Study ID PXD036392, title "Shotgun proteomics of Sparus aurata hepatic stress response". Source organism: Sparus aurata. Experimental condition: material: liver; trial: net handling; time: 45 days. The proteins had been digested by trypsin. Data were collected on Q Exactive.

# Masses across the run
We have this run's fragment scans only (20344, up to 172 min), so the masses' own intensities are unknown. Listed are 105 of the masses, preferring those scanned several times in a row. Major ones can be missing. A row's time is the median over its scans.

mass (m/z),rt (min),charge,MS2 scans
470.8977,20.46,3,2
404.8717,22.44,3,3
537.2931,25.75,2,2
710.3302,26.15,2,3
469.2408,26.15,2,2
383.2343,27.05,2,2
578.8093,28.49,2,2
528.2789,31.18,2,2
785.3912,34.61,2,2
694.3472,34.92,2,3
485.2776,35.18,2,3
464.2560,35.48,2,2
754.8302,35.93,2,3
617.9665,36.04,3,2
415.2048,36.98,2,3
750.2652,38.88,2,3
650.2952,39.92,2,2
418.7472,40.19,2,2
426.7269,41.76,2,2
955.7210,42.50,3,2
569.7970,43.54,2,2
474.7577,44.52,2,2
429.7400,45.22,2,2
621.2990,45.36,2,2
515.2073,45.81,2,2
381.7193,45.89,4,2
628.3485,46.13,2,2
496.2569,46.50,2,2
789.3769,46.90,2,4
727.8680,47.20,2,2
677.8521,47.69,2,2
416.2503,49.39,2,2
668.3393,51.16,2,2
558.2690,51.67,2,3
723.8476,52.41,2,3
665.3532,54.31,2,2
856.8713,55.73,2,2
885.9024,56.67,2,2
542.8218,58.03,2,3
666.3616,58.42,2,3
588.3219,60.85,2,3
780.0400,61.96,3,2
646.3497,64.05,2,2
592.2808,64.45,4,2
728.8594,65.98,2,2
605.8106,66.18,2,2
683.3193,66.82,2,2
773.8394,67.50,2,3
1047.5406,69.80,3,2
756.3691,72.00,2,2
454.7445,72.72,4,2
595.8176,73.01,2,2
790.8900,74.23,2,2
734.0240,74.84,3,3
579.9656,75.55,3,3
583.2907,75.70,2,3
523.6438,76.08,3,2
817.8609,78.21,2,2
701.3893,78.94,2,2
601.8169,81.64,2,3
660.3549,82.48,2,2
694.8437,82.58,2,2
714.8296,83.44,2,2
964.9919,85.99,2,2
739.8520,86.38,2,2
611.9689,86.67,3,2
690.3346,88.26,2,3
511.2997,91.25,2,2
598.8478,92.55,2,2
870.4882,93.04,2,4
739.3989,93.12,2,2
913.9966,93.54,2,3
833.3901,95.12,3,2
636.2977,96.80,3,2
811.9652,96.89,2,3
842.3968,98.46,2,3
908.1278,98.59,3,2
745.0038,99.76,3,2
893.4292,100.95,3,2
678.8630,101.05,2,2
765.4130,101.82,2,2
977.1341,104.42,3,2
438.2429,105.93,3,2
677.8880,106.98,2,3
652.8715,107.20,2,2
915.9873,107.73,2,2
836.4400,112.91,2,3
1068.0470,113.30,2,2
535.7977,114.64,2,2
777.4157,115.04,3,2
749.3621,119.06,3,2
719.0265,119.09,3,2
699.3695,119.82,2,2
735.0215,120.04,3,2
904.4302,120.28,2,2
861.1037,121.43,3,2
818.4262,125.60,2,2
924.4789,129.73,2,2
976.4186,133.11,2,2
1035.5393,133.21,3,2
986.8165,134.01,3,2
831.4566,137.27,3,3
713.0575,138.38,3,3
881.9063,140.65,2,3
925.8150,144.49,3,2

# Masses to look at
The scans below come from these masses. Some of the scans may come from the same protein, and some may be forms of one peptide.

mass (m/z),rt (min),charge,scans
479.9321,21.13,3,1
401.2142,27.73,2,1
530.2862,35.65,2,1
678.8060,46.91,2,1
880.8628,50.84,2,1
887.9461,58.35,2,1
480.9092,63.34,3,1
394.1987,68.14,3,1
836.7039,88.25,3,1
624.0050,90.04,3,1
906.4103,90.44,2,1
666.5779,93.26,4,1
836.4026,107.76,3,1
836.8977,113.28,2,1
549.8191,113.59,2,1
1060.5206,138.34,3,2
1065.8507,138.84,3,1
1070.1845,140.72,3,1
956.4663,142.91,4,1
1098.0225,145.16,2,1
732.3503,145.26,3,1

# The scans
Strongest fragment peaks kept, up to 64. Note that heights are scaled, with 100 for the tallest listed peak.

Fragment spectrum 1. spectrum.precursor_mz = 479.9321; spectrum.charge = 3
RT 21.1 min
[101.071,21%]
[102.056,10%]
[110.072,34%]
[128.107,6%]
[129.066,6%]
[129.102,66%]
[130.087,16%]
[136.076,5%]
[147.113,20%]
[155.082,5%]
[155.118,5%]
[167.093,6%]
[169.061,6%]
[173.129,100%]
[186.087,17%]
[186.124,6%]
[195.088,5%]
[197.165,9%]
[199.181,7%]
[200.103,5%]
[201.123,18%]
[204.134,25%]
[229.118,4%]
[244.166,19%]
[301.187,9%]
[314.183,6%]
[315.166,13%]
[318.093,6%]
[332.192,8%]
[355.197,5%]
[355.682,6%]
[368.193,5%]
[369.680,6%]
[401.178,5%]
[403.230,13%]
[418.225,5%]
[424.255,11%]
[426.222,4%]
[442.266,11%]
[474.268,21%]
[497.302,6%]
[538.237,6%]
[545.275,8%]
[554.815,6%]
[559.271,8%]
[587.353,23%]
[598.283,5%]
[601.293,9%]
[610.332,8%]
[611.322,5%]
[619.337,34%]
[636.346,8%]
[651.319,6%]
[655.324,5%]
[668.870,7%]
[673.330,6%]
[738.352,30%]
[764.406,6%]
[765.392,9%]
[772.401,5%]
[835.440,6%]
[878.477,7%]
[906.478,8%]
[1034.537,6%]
Peptide: TVEDRHILAAQGK
Confidence in the match: 99%
Protein: Glycine amidinotransferase (GATM, A0A671XX23)
Ion assignments: 101.071 is immonium Q | 102.056 is immonium E | 110.072 is immonium H | 129.102 is y1-H2O | 130.087 is y1-NH3 | 147.113 is y1 | 173.129 is a2 | 186.087 is internal-QG | 186.124 is y2-H2O | 200.103 is internal-AQ | 201.123 is b2 | 204.134 is y2 | 229.118 is internal-VE | 314.183 is y3-H2O | 315.166 is y3-NH3 | 332.192 is y3 | 369.680 is b6^2 | 401.178 is internal-EDR | 403.230 is y4 | 426.222 is b7^2 | 474.268 is y5 | 497.302 is y9^2 | 538.237 is internal-EDRH | 554.815 is y10^2 | 587.353 is y6 | 601.293 is b5 | 610.332 is y11-H2O^2 | 619.337 is y11^2 | 668.870 is y12^2 | 738.352 is b6
Further peaks fit a co-eluting peptide: KIDSDLEGHPTPK (3+), giving 244.166 is y2 | 442.266 is y4 | 559.271 is b5 | 636.346 is y6 | 765.392 is y7 | 878.477 is y8

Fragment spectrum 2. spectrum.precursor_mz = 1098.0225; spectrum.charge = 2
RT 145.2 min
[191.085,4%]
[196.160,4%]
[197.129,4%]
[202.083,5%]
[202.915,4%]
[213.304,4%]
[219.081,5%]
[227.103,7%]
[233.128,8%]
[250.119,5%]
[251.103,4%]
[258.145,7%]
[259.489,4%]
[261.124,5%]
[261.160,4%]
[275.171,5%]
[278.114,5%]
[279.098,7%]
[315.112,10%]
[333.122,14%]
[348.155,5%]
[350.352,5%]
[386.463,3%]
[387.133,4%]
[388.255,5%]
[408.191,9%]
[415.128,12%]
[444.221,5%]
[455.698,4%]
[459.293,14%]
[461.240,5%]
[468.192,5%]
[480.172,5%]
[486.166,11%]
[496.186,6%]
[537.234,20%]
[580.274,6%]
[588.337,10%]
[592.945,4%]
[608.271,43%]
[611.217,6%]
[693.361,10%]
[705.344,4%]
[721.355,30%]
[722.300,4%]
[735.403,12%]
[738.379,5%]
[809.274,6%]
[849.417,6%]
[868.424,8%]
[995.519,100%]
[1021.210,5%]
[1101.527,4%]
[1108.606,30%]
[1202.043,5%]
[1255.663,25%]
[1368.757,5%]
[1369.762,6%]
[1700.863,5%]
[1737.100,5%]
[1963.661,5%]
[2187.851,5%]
Peptide: MSNYDTDLFIPYFEAIQK
Confidence in the match: 99%
Protein: Alanine--tRNA ligase (AARS, A0A671VHR4)
Ion assignments: 191.085 is a2 | 202.083 is internal-SN | 219.081 is b2 | 233.128 is internal-PY-CO | 250.119 is internal-NY-CO | 251.103 is internal-YD-CO | 258.145 is y2-NH3 | 261.124 is internal-PY | 261.160 is internal-LF | 275.171 is y2 | 278.114 is internal-NY | 279.098 is internal-YD | 315.112 is b3-H2O | 333.122 is b3 | 348.155 is internal-FEA | 388.255 is y3 | 408.191 is internal-PYF | 459.293 is y4 | 461.240 is internal-FEAI | 468.192 is a4 | 480.172 is internal-SNYD | 496.186 is b4 | 537.234 is internal-PYFE | 588.337 is y5 | 608.271 is internal-PYFEA | 611.217 is b5 | 721.355 is internal-PYFEAI | 735.403 is y6 | 809.274 is b7-H2O | 995.519 is y8 | 1108.606 is y9 | 1255.663 is y10 | 1368.757 is y11 | 1369.762 is y11 isotope

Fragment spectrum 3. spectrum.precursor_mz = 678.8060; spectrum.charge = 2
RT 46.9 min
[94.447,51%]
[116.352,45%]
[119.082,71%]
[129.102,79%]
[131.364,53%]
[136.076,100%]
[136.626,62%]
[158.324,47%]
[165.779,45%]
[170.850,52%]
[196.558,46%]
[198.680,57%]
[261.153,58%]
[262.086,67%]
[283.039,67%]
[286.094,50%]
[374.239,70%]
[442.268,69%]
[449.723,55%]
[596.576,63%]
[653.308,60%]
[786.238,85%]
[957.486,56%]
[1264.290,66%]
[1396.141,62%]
Peptide: TC[Carbamidomethyl]NSMNQFINK
Confidence in the match: 90%
Protein: COP9 signalosome complex subunit 6 (COPS6, A0A671Y379)
Ion assignments: 129.102 is y1-H2O | 261.153 is y2 | 262.086 is b2 | 374.239 is y3

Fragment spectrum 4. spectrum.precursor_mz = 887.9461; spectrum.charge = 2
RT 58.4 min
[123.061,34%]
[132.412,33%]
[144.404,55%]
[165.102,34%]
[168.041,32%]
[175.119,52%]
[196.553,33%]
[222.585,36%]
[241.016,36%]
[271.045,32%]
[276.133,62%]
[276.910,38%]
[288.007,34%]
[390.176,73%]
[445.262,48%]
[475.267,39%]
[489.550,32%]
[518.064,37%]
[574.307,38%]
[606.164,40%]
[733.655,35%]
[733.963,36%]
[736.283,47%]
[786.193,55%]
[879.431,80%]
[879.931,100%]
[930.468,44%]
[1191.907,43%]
Peptide: FQNINVENIEENRR
Confidence in the match: 90%
Protein: Fructose-bisphosphate aldolase B (aldob, P53447)
Ion assignments: 175.119 is y1 | 276.133 is b2 | 390.176 is b3 | 445.262 is y3 | 574.307 is y4 | 879.431 is p-NH3^2 | 879.931 is p-NH3^2 isotope | 930.468 is y7

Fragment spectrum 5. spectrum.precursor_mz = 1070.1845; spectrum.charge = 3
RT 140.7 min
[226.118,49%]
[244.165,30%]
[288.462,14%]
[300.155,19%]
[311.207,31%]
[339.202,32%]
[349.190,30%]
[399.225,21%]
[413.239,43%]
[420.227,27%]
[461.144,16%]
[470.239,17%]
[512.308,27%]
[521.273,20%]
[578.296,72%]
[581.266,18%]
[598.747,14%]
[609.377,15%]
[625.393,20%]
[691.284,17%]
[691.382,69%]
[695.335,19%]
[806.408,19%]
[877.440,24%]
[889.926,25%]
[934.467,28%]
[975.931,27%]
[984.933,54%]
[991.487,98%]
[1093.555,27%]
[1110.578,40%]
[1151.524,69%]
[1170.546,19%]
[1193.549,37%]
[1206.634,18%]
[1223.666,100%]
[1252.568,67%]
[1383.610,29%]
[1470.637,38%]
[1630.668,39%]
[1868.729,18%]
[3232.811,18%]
Peptide: IVAEVLEQNNLP[Oxidation]GAIC[Carbamidomethyl]SMTC[Carbamidomethyl]GGADIGTAMAK picked at isotope +1
Confidence in the match: 90%
Protein: aldehyde dehydrogenase (NAD(+)) (ALDH7A1, A0A671URL5)
Ion assignments: 300.155 is internal-VAE | 349.190 is y3 | 399.225 is internal-VAEV | 413.239 is b4 | 420.227 is y4 | 512.308 is b5 | 521.273 is y5 | 578.296 is y6 | 625.393 is b6 | 691.382 is y7 | 806.408 is y8 | 877.440 is y9 | 934.467 is y10 | 991.487 is y11 | 1093.555 is b10-NH3 | 1110.578 is b10 | 1151.524 is y12 | 1206.634 is b11-NH3 | 1223.666 is b11 | 1252.568 is y13 | 1383.610 is y14 | 1470.637 is y15 | 1630.668 is y16

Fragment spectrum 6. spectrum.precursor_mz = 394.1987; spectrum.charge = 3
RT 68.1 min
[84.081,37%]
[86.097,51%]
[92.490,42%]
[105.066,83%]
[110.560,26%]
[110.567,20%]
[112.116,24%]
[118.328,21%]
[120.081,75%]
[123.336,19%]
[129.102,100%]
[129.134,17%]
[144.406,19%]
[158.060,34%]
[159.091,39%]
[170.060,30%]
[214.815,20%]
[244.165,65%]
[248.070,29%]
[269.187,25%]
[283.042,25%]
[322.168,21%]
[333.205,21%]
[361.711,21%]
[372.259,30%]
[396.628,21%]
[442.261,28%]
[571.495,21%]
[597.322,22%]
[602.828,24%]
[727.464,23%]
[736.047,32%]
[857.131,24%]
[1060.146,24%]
Peptide: SC[Carbamidomethyl]WFDIKPK
Confidence in the match: 90%
Protein: glutathione transferase (GSTM3, A0A671TME4)
Ion assignments: 84.081 is immonium K-NH3 | 86.097 is immonium L/I | 120.081 is immonium F | 129.102 is y1-H2O | 159.091 is immonium W | 244.165 is y2 | 248.070 is b2 | 372.259 is y3

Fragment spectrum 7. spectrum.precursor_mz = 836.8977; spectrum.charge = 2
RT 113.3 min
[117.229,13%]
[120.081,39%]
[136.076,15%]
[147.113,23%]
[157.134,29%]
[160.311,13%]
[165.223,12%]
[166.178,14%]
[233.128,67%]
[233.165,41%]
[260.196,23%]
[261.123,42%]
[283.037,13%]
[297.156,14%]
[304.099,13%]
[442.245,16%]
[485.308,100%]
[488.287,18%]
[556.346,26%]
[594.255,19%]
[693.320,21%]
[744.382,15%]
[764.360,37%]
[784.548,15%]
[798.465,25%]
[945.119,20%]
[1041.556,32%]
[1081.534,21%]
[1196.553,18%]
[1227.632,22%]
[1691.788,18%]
Peptide: FLTDDGFLAVC[Carbamidomethyl]SEAK
Confidence in the match: 90%
Protein: Asparagine synthetase [glutamine-hydrolyzing] (ASNS, A0A671WEI7)
Ion assignments: 120.081 is immonium F | 147.113 is y1 | 233.165 is a2 | 594.255 is y5 | 693.320 is y6 | 764.360 is y7 | 1081.534 is y10 | 1196.553 is y11
Further peaks fit a co-eluting peptide: ALPYWNEEIAPQIK (2+), giving 260.196 is y2 | 485.308 is y4 | 556.346 is y5 | 1041.556 is y9 | 1227.632 is y10

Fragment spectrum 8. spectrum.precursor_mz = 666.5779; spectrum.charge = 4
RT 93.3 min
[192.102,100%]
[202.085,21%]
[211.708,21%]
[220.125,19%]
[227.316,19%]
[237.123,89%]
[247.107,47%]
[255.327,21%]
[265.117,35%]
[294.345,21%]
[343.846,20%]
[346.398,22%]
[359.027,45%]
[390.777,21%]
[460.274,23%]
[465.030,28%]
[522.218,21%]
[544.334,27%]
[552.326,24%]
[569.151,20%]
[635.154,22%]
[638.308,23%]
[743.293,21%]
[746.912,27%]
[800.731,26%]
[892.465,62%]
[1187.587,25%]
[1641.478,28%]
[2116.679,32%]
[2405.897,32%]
Peptide: YTADEDGKYEFEQTSATVLALRR
Confidence in the match: 60%
Protein: Alanine--tRNA ligase (AARS, A0A671VHR4), if the peptide is right
Ion assignments: 237.123 is a2 | 247.107 is b2-H2O | 265.117 is b2 | 522.218 is b9^2 | 544.334 is y10^2 | 892.465 is y15^2

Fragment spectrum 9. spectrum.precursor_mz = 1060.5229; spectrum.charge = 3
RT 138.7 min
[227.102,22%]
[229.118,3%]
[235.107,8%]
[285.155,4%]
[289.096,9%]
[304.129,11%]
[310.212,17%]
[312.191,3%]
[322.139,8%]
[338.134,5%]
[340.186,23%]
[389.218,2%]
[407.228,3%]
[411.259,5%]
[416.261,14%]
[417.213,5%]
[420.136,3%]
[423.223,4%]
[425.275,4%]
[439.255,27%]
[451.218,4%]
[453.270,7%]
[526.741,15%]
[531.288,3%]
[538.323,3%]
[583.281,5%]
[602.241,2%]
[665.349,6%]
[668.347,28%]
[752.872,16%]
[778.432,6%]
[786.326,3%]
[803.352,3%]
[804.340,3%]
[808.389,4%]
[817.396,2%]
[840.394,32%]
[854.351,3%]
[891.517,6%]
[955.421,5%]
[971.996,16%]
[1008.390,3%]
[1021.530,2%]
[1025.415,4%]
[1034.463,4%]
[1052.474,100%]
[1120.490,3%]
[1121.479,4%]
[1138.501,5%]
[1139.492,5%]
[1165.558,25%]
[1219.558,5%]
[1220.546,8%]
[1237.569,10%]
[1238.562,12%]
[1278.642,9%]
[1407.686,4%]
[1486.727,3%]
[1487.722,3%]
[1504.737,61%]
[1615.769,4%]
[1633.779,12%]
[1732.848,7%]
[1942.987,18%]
Peptide: YASIC[Carbamidomethyl]QMNGLVPIVEPEILPDGDHDLQR
Confidence in the match: 99%
Protein: Fructose-bisphosphate aldolase B (aldob, P53447)
Ion assignments: 227.102 is internal-EP | 229.118 is internal-VE | 235.107 is b2 | 285.155 is internal-NGL | 289.096 is internal-C[Carbamidomethyl]Q | 304.129 is b3-H2O | 310.212 is internal-LVP | 322.139 is b3 | 340.186 is internal-PEI | 416.261 is y3 | 417.213 is b4-H2O | 420.136 is internal-C[Carbamidomethyl]QM | 439.255 is internal-PIVE | 453.270 is internal-PEIL | 526.741 is y9^2 | 531.288 is y4 | 583.281 is y10^2 | 665.349 is internal-PIVEPE | 668.347 is y5 | 752.872 is y13^2 | 808.389 is y14-H2O^2 | 817.396 is y14^2 | 840.394 is y7 | 854.351 is b7 | 955.421 is y8 | 971.996 is y17^2 | 1008.390 is b9-NH3 | 1021.530 is y18^2 | 1025.415 is b9 | 1034.463 is y9-H2O | 1052.474 is y9 | 1120.490 is b10-H2O | 1121.479 is b10-NH3 | 1138.501 is b10 | 1165.558 is y10 | 1219.558 is b11-H2O | 1220.546 is b11-NH3 | 1237.569 is b11 | 1238.562 is b11 isotope | 1278.642 is y11 | 1407.686 is y12 | 1486.727 is y13-H2O | 1487.722 is y13-NH3 | 1504.737 is y13 | 1615.769 is y14-H2O | 1633.779 is y14 | 1732.848 is y15 | 1942.987 is y17

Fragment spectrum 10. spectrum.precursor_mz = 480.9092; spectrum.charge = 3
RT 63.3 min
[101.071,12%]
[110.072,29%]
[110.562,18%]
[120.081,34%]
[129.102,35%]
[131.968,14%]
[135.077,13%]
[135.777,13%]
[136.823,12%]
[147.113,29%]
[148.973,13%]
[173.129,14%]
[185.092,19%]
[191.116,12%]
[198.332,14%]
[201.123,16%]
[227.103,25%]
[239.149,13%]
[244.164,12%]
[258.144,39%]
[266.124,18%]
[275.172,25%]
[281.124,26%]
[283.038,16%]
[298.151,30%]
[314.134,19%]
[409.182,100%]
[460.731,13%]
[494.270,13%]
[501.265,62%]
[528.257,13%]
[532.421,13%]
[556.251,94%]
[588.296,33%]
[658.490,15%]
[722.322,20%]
Peptide: [Acetyl]-THQFPSLSPEQK
Confidence in the match: 99%
Protein: Fructose-bisphosphate aldolase B (aldob, P53447)
Ion assignments: 101.071 is immonium Q | 110.072 is immonium H | 120.081 is immonium F | 129.102 is y1-H2O | 147.113 is y1 | 173.129 is internal-SL-CO | 185.092 is internal-PS | 201.123 is internal-SL | 227.103 is internal-PE | 258.144 is y2-NH3 | 266.124 is internal-HQ | 275.172 is y2 | 281.124 is b2 | 314.134 is internal-SPE | 409.182 is b3 | 501.265 is y4 | 528.257 is a4 | 556.251 is b4 | 588.296 is y5 | 722.322 is b6-H2O

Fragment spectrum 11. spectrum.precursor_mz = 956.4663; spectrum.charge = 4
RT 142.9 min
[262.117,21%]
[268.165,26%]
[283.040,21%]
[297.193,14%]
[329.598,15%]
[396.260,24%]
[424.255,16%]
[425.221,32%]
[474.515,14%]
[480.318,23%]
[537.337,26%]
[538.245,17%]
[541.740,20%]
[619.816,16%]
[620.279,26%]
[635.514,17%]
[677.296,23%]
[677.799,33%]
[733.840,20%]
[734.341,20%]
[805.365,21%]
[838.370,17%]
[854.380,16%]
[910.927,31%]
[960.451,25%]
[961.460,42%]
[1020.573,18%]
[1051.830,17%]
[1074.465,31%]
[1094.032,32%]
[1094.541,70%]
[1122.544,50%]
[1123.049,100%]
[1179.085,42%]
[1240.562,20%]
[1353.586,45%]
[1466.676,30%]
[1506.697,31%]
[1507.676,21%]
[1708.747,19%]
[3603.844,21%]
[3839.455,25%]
Peptide: DPNPMHIDATFNIIGPGLVLSNPDRPC[Carbamidomethyl]NQVDMFK
Confidence in the match: 90%
Protein: Glycine amidinotransferase (GATM, A0A671XX23)
Ion assignments: 262.117 is y4-NH3^2 | 268.165 is internal-IGP | 425.221 is y3 | 480.318 is internal-PGLVL | 620.279 is b11^2 | 677.296 is b12^2 | 677.799 is b12^2 isotope | 733.840 is b13^2 | 734.341 is b13^2 isotope | 805.365 is b7 | 854.380 is y14^2 | 910.927 is y15^2 | 960.451 is y16^2 | 1074.465 is b10-H2O | 1094.032 is y19^2 | 1094.541 is y19^2 isotope | 1122.544 is y20^2 | 1123.049 is y20^2 isotope | 1179.085 is y21^2 | 1353.586 is b12 | 1466.676 is b13 | 1506.697 is y12

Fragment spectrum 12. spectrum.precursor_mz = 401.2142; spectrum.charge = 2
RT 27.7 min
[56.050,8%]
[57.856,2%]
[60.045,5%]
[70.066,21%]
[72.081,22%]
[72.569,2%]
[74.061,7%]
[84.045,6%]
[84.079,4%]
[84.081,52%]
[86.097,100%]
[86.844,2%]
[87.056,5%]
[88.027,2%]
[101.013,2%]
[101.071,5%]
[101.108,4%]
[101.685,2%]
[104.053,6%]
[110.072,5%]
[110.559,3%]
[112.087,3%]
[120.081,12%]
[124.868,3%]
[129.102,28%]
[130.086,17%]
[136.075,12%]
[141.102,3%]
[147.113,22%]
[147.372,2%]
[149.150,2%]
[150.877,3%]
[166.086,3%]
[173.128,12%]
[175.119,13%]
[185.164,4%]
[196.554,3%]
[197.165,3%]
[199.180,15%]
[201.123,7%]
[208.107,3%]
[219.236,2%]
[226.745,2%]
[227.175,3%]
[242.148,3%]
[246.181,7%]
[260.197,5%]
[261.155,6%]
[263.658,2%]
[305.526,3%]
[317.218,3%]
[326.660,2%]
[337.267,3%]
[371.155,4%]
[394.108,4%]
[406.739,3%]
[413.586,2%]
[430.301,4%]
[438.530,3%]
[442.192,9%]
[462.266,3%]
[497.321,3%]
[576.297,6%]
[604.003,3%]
Peptide: unidentified

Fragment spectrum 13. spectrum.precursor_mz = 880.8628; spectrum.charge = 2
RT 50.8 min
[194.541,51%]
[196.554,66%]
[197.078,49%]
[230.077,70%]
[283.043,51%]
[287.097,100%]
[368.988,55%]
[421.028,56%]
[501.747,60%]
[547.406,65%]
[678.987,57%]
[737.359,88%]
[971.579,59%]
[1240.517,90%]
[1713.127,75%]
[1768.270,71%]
Peptide: DNGAYDC[Carbamidomethyl]EVSGNGQFK
Confidence in the match: 90%
Protein: Junctional adhesion molecule A (f11r.1, A0A671YGY1)
Ion assignments: 230.077 is b2 | 287.097 is b3 | 737.359 is y7 | 1240.517 is y11

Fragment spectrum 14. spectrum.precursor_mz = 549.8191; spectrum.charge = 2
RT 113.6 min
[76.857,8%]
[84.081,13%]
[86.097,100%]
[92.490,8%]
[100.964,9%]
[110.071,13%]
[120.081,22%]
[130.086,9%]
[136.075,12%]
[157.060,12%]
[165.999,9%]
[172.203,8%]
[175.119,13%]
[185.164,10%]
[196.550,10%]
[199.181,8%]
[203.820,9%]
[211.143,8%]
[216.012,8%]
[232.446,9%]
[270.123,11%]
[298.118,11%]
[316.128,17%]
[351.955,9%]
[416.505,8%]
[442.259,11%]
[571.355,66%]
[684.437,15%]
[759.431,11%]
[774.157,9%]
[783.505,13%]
Peptide: EWVIPVISR
Confidence in the match: 99%
Protein: Cadherin-1 (CDH1, A0A0E3DBY0)
Ion assignments: 86.097 is immonium L/I | 175.119 is y1 | 211.143 is internal-IP | 298.118 is b2-H2O | 316.128 is b2 | 571.355 is y5 | 684.437 is y6 | 783.505 is y7

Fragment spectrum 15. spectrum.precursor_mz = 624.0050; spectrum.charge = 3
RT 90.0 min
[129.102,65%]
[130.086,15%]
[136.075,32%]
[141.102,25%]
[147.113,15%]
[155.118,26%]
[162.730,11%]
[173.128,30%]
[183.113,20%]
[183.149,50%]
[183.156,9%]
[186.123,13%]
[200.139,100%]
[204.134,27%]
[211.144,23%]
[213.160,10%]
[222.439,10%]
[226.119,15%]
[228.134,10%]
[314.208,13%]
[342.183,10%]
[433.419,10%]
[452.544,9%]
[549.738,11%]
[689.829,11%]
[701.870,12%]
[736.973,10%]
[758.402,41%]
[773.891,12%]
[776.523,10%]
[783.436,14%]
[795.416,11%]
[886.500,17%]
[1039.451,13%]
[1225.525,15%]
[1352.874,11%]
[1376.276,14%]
Peptide: LPLMAEEISKPLSEANK
Confidence in the match: 90%
Protein: Flotillin (FLOT1, A0A671YMW0)
Ion assignments: 129.102 is y1-H2O | 130.086 is y1-NH3 | 147.113 is y1 | 183.149 is a2 | 211.144 is b2 | 342.183 is internal-PLM | 758.402 is y7 | 773.891 is y14^2 | 886.500 is y8

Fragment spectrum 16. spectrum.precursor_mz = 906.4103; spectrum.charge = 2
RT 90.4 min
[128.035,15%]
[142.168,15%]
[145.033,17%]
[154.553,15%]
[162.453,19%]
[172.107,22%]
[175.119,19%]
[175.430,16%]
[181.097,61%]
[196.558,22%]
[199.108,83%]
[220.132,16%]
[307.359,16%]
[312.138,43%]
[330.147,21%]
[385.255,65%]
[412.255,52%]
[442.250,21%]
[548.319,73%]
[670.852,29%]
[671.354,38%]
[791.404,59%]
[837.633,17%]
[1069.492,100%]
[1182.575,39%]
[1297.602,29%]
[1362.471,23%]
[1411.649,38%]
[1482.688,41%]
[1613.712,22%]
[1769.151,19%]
Peptide: PTMANDLYDQDYPIR
Confidence in the match: 90%
Protein: Glycine amidinotransferase (GATM, A0A671XX23)
Ion assignments: 175.119 is y1 | 181.097 is b2-H2O | 199.108 is b2 | 312.138 is b3-H2O | 330.147 is b3 | 385.255 is y3 | 548.319 is y4 | 791.404 is y6 | 1069.492 is y8 | 1182.575 is y9 | 1297.602 is y10 | 1411.649 is y11 | 1482.688 is y12 | 1613.712 is y13

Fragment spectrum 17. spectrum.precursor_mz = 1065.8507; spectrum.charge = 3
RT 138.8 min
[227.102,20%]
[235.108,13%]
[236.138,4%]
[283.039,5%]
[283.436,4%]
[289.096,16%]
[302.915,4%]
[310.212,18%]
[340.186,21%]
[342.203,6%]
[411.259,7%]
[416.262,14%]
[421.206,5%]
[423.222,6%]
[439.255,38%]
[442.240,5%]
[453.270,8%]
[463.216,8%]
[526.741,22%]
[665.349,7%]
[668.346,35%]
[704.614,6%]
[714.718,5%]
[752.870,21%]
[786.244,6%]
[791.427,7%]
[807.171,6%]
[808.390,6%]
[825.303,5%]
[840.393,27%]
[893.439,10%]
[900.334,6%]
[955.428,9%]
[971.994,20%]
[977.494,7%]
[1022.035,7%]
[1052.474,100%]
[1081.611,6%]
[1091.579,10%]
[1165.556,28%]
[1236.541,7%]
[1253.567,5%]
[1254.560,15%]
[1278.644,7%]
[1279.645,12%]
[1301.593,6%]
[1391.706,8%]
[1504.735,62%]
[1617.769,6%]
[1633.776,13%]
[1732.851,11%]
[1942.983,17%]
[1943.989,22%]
Compared with scan 9, this peptide measures about 15.98 Da heavier. Recurring here: that scan's y10, y11, y13, y13^2, y14, y15, y17 and y17^2. Shifted by that mass: that scan's b11 to 1253.567.
Peptide: YASIC[Carbamidomethyl]QM[Oxidation]NGLVPIVEPEILPDGDHDLQR
Confidence in the match: 90%
Protein: Fructose-bisphosphate aldolase B (aldob, P53447)
Ion assignments: 227.102 is internal-EP | 235.108 is b2 | 289.096 is internal-C[Carbamidomethyl]Q | 310.212 is internal-LVP | 340.186 is internal-PEI | 342.203 is internal-IVE | 416.262 is y3 | 439.255 is internal-PIVE | 453.270 is internal-PEIL | 526.741 is y9^2 | 665.349 is internal-PIVEPE | 668.346 is y5 | 752.870 is y13^2 | 808.390 is y14-H2O^2 | 840.393 is y7 | 955.428 is y8 | 971.994 is y17^2 | 1052.474 is y9 | 1165.556 is y10 | 1236.541 is b11-NH3 | 1253.567 is b11 | 1278.644 is y11 | 1279.645 is y11 isotope | 1504.735 is y13 | 1633.776 is y14 | 1732.851 is y15 | 1942.983 is y17 | 1943.989 is y17 isotope

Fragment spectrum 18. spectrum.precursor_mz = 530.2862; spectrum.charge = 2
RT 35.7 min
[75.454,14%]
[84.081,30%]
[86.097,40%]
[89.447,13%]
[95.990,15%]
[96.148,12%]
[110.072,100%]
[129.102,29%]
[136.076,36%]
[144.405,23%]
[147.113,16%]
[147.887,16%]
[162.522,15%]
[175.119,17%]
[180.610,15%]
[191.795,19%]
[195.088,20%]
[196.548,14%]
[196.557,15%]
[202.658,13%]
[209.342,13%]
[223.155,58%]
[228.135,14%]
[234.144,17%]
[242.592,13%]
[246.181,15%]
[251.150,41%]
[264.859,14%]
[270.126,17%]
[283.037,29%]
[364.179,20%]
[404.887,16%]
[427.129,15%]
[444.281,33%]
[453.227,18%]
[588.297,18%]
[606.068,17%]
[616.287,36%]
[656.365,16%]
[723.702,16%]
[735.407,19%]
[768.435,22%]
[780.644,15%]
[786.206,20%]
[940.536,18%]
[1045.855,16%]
Peptide: HIMAYPISK
Confidence in the match: 98%
Protein: Hydroxy-delta-5-steroid dehydrogenase, 3 beta- and steroid delta-isomerase (HSD3B7, A0A671Y9V7)
Ion assignments: 84.081 is immonium K-NH3 | 86.097 is immonium L/I | 110.072 is immonium H | 129.102 is y1-H2O | 136.076 is immonium Y | 147.113 is y1 | 223.155 is a2 | 234.144 is y2 | 251.150 is b2 | 364.179 is b3-H2O | 444.281 is y4 | 453.227 is b4 | 588.297 is a5 | 616.287 is b5

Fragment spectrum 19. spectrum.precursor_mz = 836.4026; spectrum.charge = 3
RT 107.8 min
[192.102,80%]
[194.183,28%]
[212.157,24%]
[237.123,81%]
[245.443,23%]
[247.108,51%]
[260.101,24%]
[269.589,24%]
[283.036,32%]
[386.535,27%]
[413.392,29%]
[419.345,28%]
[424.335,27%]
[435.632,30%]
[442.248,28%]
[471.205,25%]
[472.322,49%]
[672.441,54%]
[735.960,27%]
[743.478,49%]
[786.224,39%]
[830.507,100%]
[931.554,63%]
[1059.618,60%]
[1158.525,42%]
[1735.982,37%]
Peptide: YTADEDGKYEFEQTSATVLALR
Confidence in the match: 90%
Protein: Alanine--tRNA ligase (AARS, A0A671VHR4)
Ion assignments: 237.123 is a2 | 247.108 is b2-H2O | 472.322 is y4 | 672.441 is y6 | 743.478 is y7 | 830.507 is y8 | 931.554 is y9 | 1059.618 is y10 | 1158.525 is b21-NH3^2

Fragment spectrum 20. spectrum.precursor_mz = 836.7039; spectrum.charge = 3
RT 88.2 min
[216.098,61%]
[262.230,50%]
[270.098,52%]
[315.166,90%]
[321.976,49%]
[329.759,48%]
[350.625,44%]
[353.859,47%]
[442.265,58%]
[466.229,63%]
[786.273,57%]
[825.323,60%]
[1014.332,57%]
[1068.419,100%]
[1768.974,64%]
Peptide: TNVVYQPTSSSLYGGEDEDGDFK
Confidence in the match: 60%
Protein: Junctional adhesion molecule A (f11r.1, A0A671YGY1), if the peptide is right
Ion assignments: 216.098 is b2 | 315.166 is b3 | 466.229 is y4 | 825.323 is y7 | 1068.419 is y10

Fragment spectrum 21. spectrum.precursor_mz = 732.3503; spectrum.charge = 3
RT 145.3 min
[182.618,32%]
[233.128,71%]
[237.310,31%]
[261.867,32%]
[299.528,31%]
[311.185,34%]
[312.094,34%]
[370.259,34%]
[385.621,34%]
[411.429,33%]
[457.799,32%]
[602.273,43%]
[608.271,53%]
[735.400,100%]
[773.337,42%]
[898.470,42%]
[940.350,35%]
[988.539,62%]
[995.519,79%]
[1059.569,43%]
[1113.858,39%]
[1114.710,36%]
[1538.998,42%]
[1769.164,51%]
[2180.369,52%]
Peptide: MSNYDTDLFIPYFEAIQK
Confidence in the match: 60%
Protein: Alanine--tRNA ligase (AARS, A0A671VHR4), if the peptide is right
Ion assignments: 735.400 is y6 | 898.470 is y7 | 995.519 is y8

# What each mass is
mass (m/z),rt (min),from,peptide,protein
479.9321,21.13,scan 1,TVEDRHILAAQGK,GATM
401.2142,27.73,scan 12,unknown,-
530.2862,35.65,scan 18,HIMAYPISK,HSD3B7
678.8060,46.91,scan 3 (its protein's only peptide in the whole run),TC[Carbamidomethyl]NSMNQFINK,COPS6 (rests on one peptide)
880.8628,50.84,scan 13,DNGAYDC[Carbamidomethyl]EVSGNGQFK,f11r.1
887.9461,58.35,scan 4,FQNINVENIEENRR,aldob
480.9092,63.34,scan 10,[Acetyl]-THQFPSLSPEQK,aldob
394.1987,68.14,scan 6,SC[Carbamidomethyl]WFDIKPK,GSTM3
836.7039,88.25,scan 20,TNVVYQPTSSSLYGGEDEDGDFK (uncertain),"f11r.1, if the peptide is right"
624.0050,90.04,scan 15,LPLMAEEISKPLSEANK,FLOT1
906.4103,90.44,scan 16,PTMANDLYDQDYPIR,GATM
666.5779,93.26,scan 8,YTADEDGKYEFEQTSATVLALRR (uncertain),"AARS, if the peptide is right"
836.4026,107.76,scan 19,YTADEDGKYEFEQTSATVLALR,AARS
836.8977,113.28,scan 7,FLTDDGFLAVC[Carbamidomethyl]SEAK,ASNS
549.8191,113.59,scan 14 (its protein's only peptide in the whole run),EWVIPVISR,CDH1 (rests on one peptide)
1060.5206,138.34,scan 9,YASIC[Carbamidomethyl]QMNGLVPIVEPEILPDGDHDLQR,aldob
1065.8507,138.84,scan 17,YASIC[Carbamidomethyl]QM[Oxidation]NGLVPIVEPEILPDGDHDLQR,aldob
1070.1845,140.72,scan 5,IVAEVLEQNNLP[Oxidation]GAIC[Carbamidomethyl]SMTC[Carbamidomethyl]GGADIGTAMAK picked at isotope +1,ALDH7A1
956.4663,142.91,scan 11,DPNPMHIDATFNIIGPGLVLSNPDRPC[Carbamidomethyl]NQVDMFK,GATM
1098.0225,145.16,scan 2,MSNYDTDLFIPYFEAIQK,AARS
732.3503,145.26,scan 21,MSNYDTDLFIPYFEAIQK (uncertain),"AARS, if the peptide is right"

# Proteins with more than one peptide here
- Scans 1, 11 and 16: 3 peptides of Glycine amidinotransferase (GATM, A0A671XX23). These scans cover residues 216-243 and 298-331 of its 423 residues.
- Scans 2 and 19: 2 peptides of Alanine--tRNA ligase (AARS, A0A671VHR4). These scans cover residues 263-280 and 497-518 of its 974 residues. Scans 8 and 21 may belong here too.
- Scans 4, 9, 10 and 17: 3 peptides of Fructose-bisphosphate aldolase B (aldob, P53447). These scans cover residues 2-13, 44-57 and 174-201 of its 364 residues.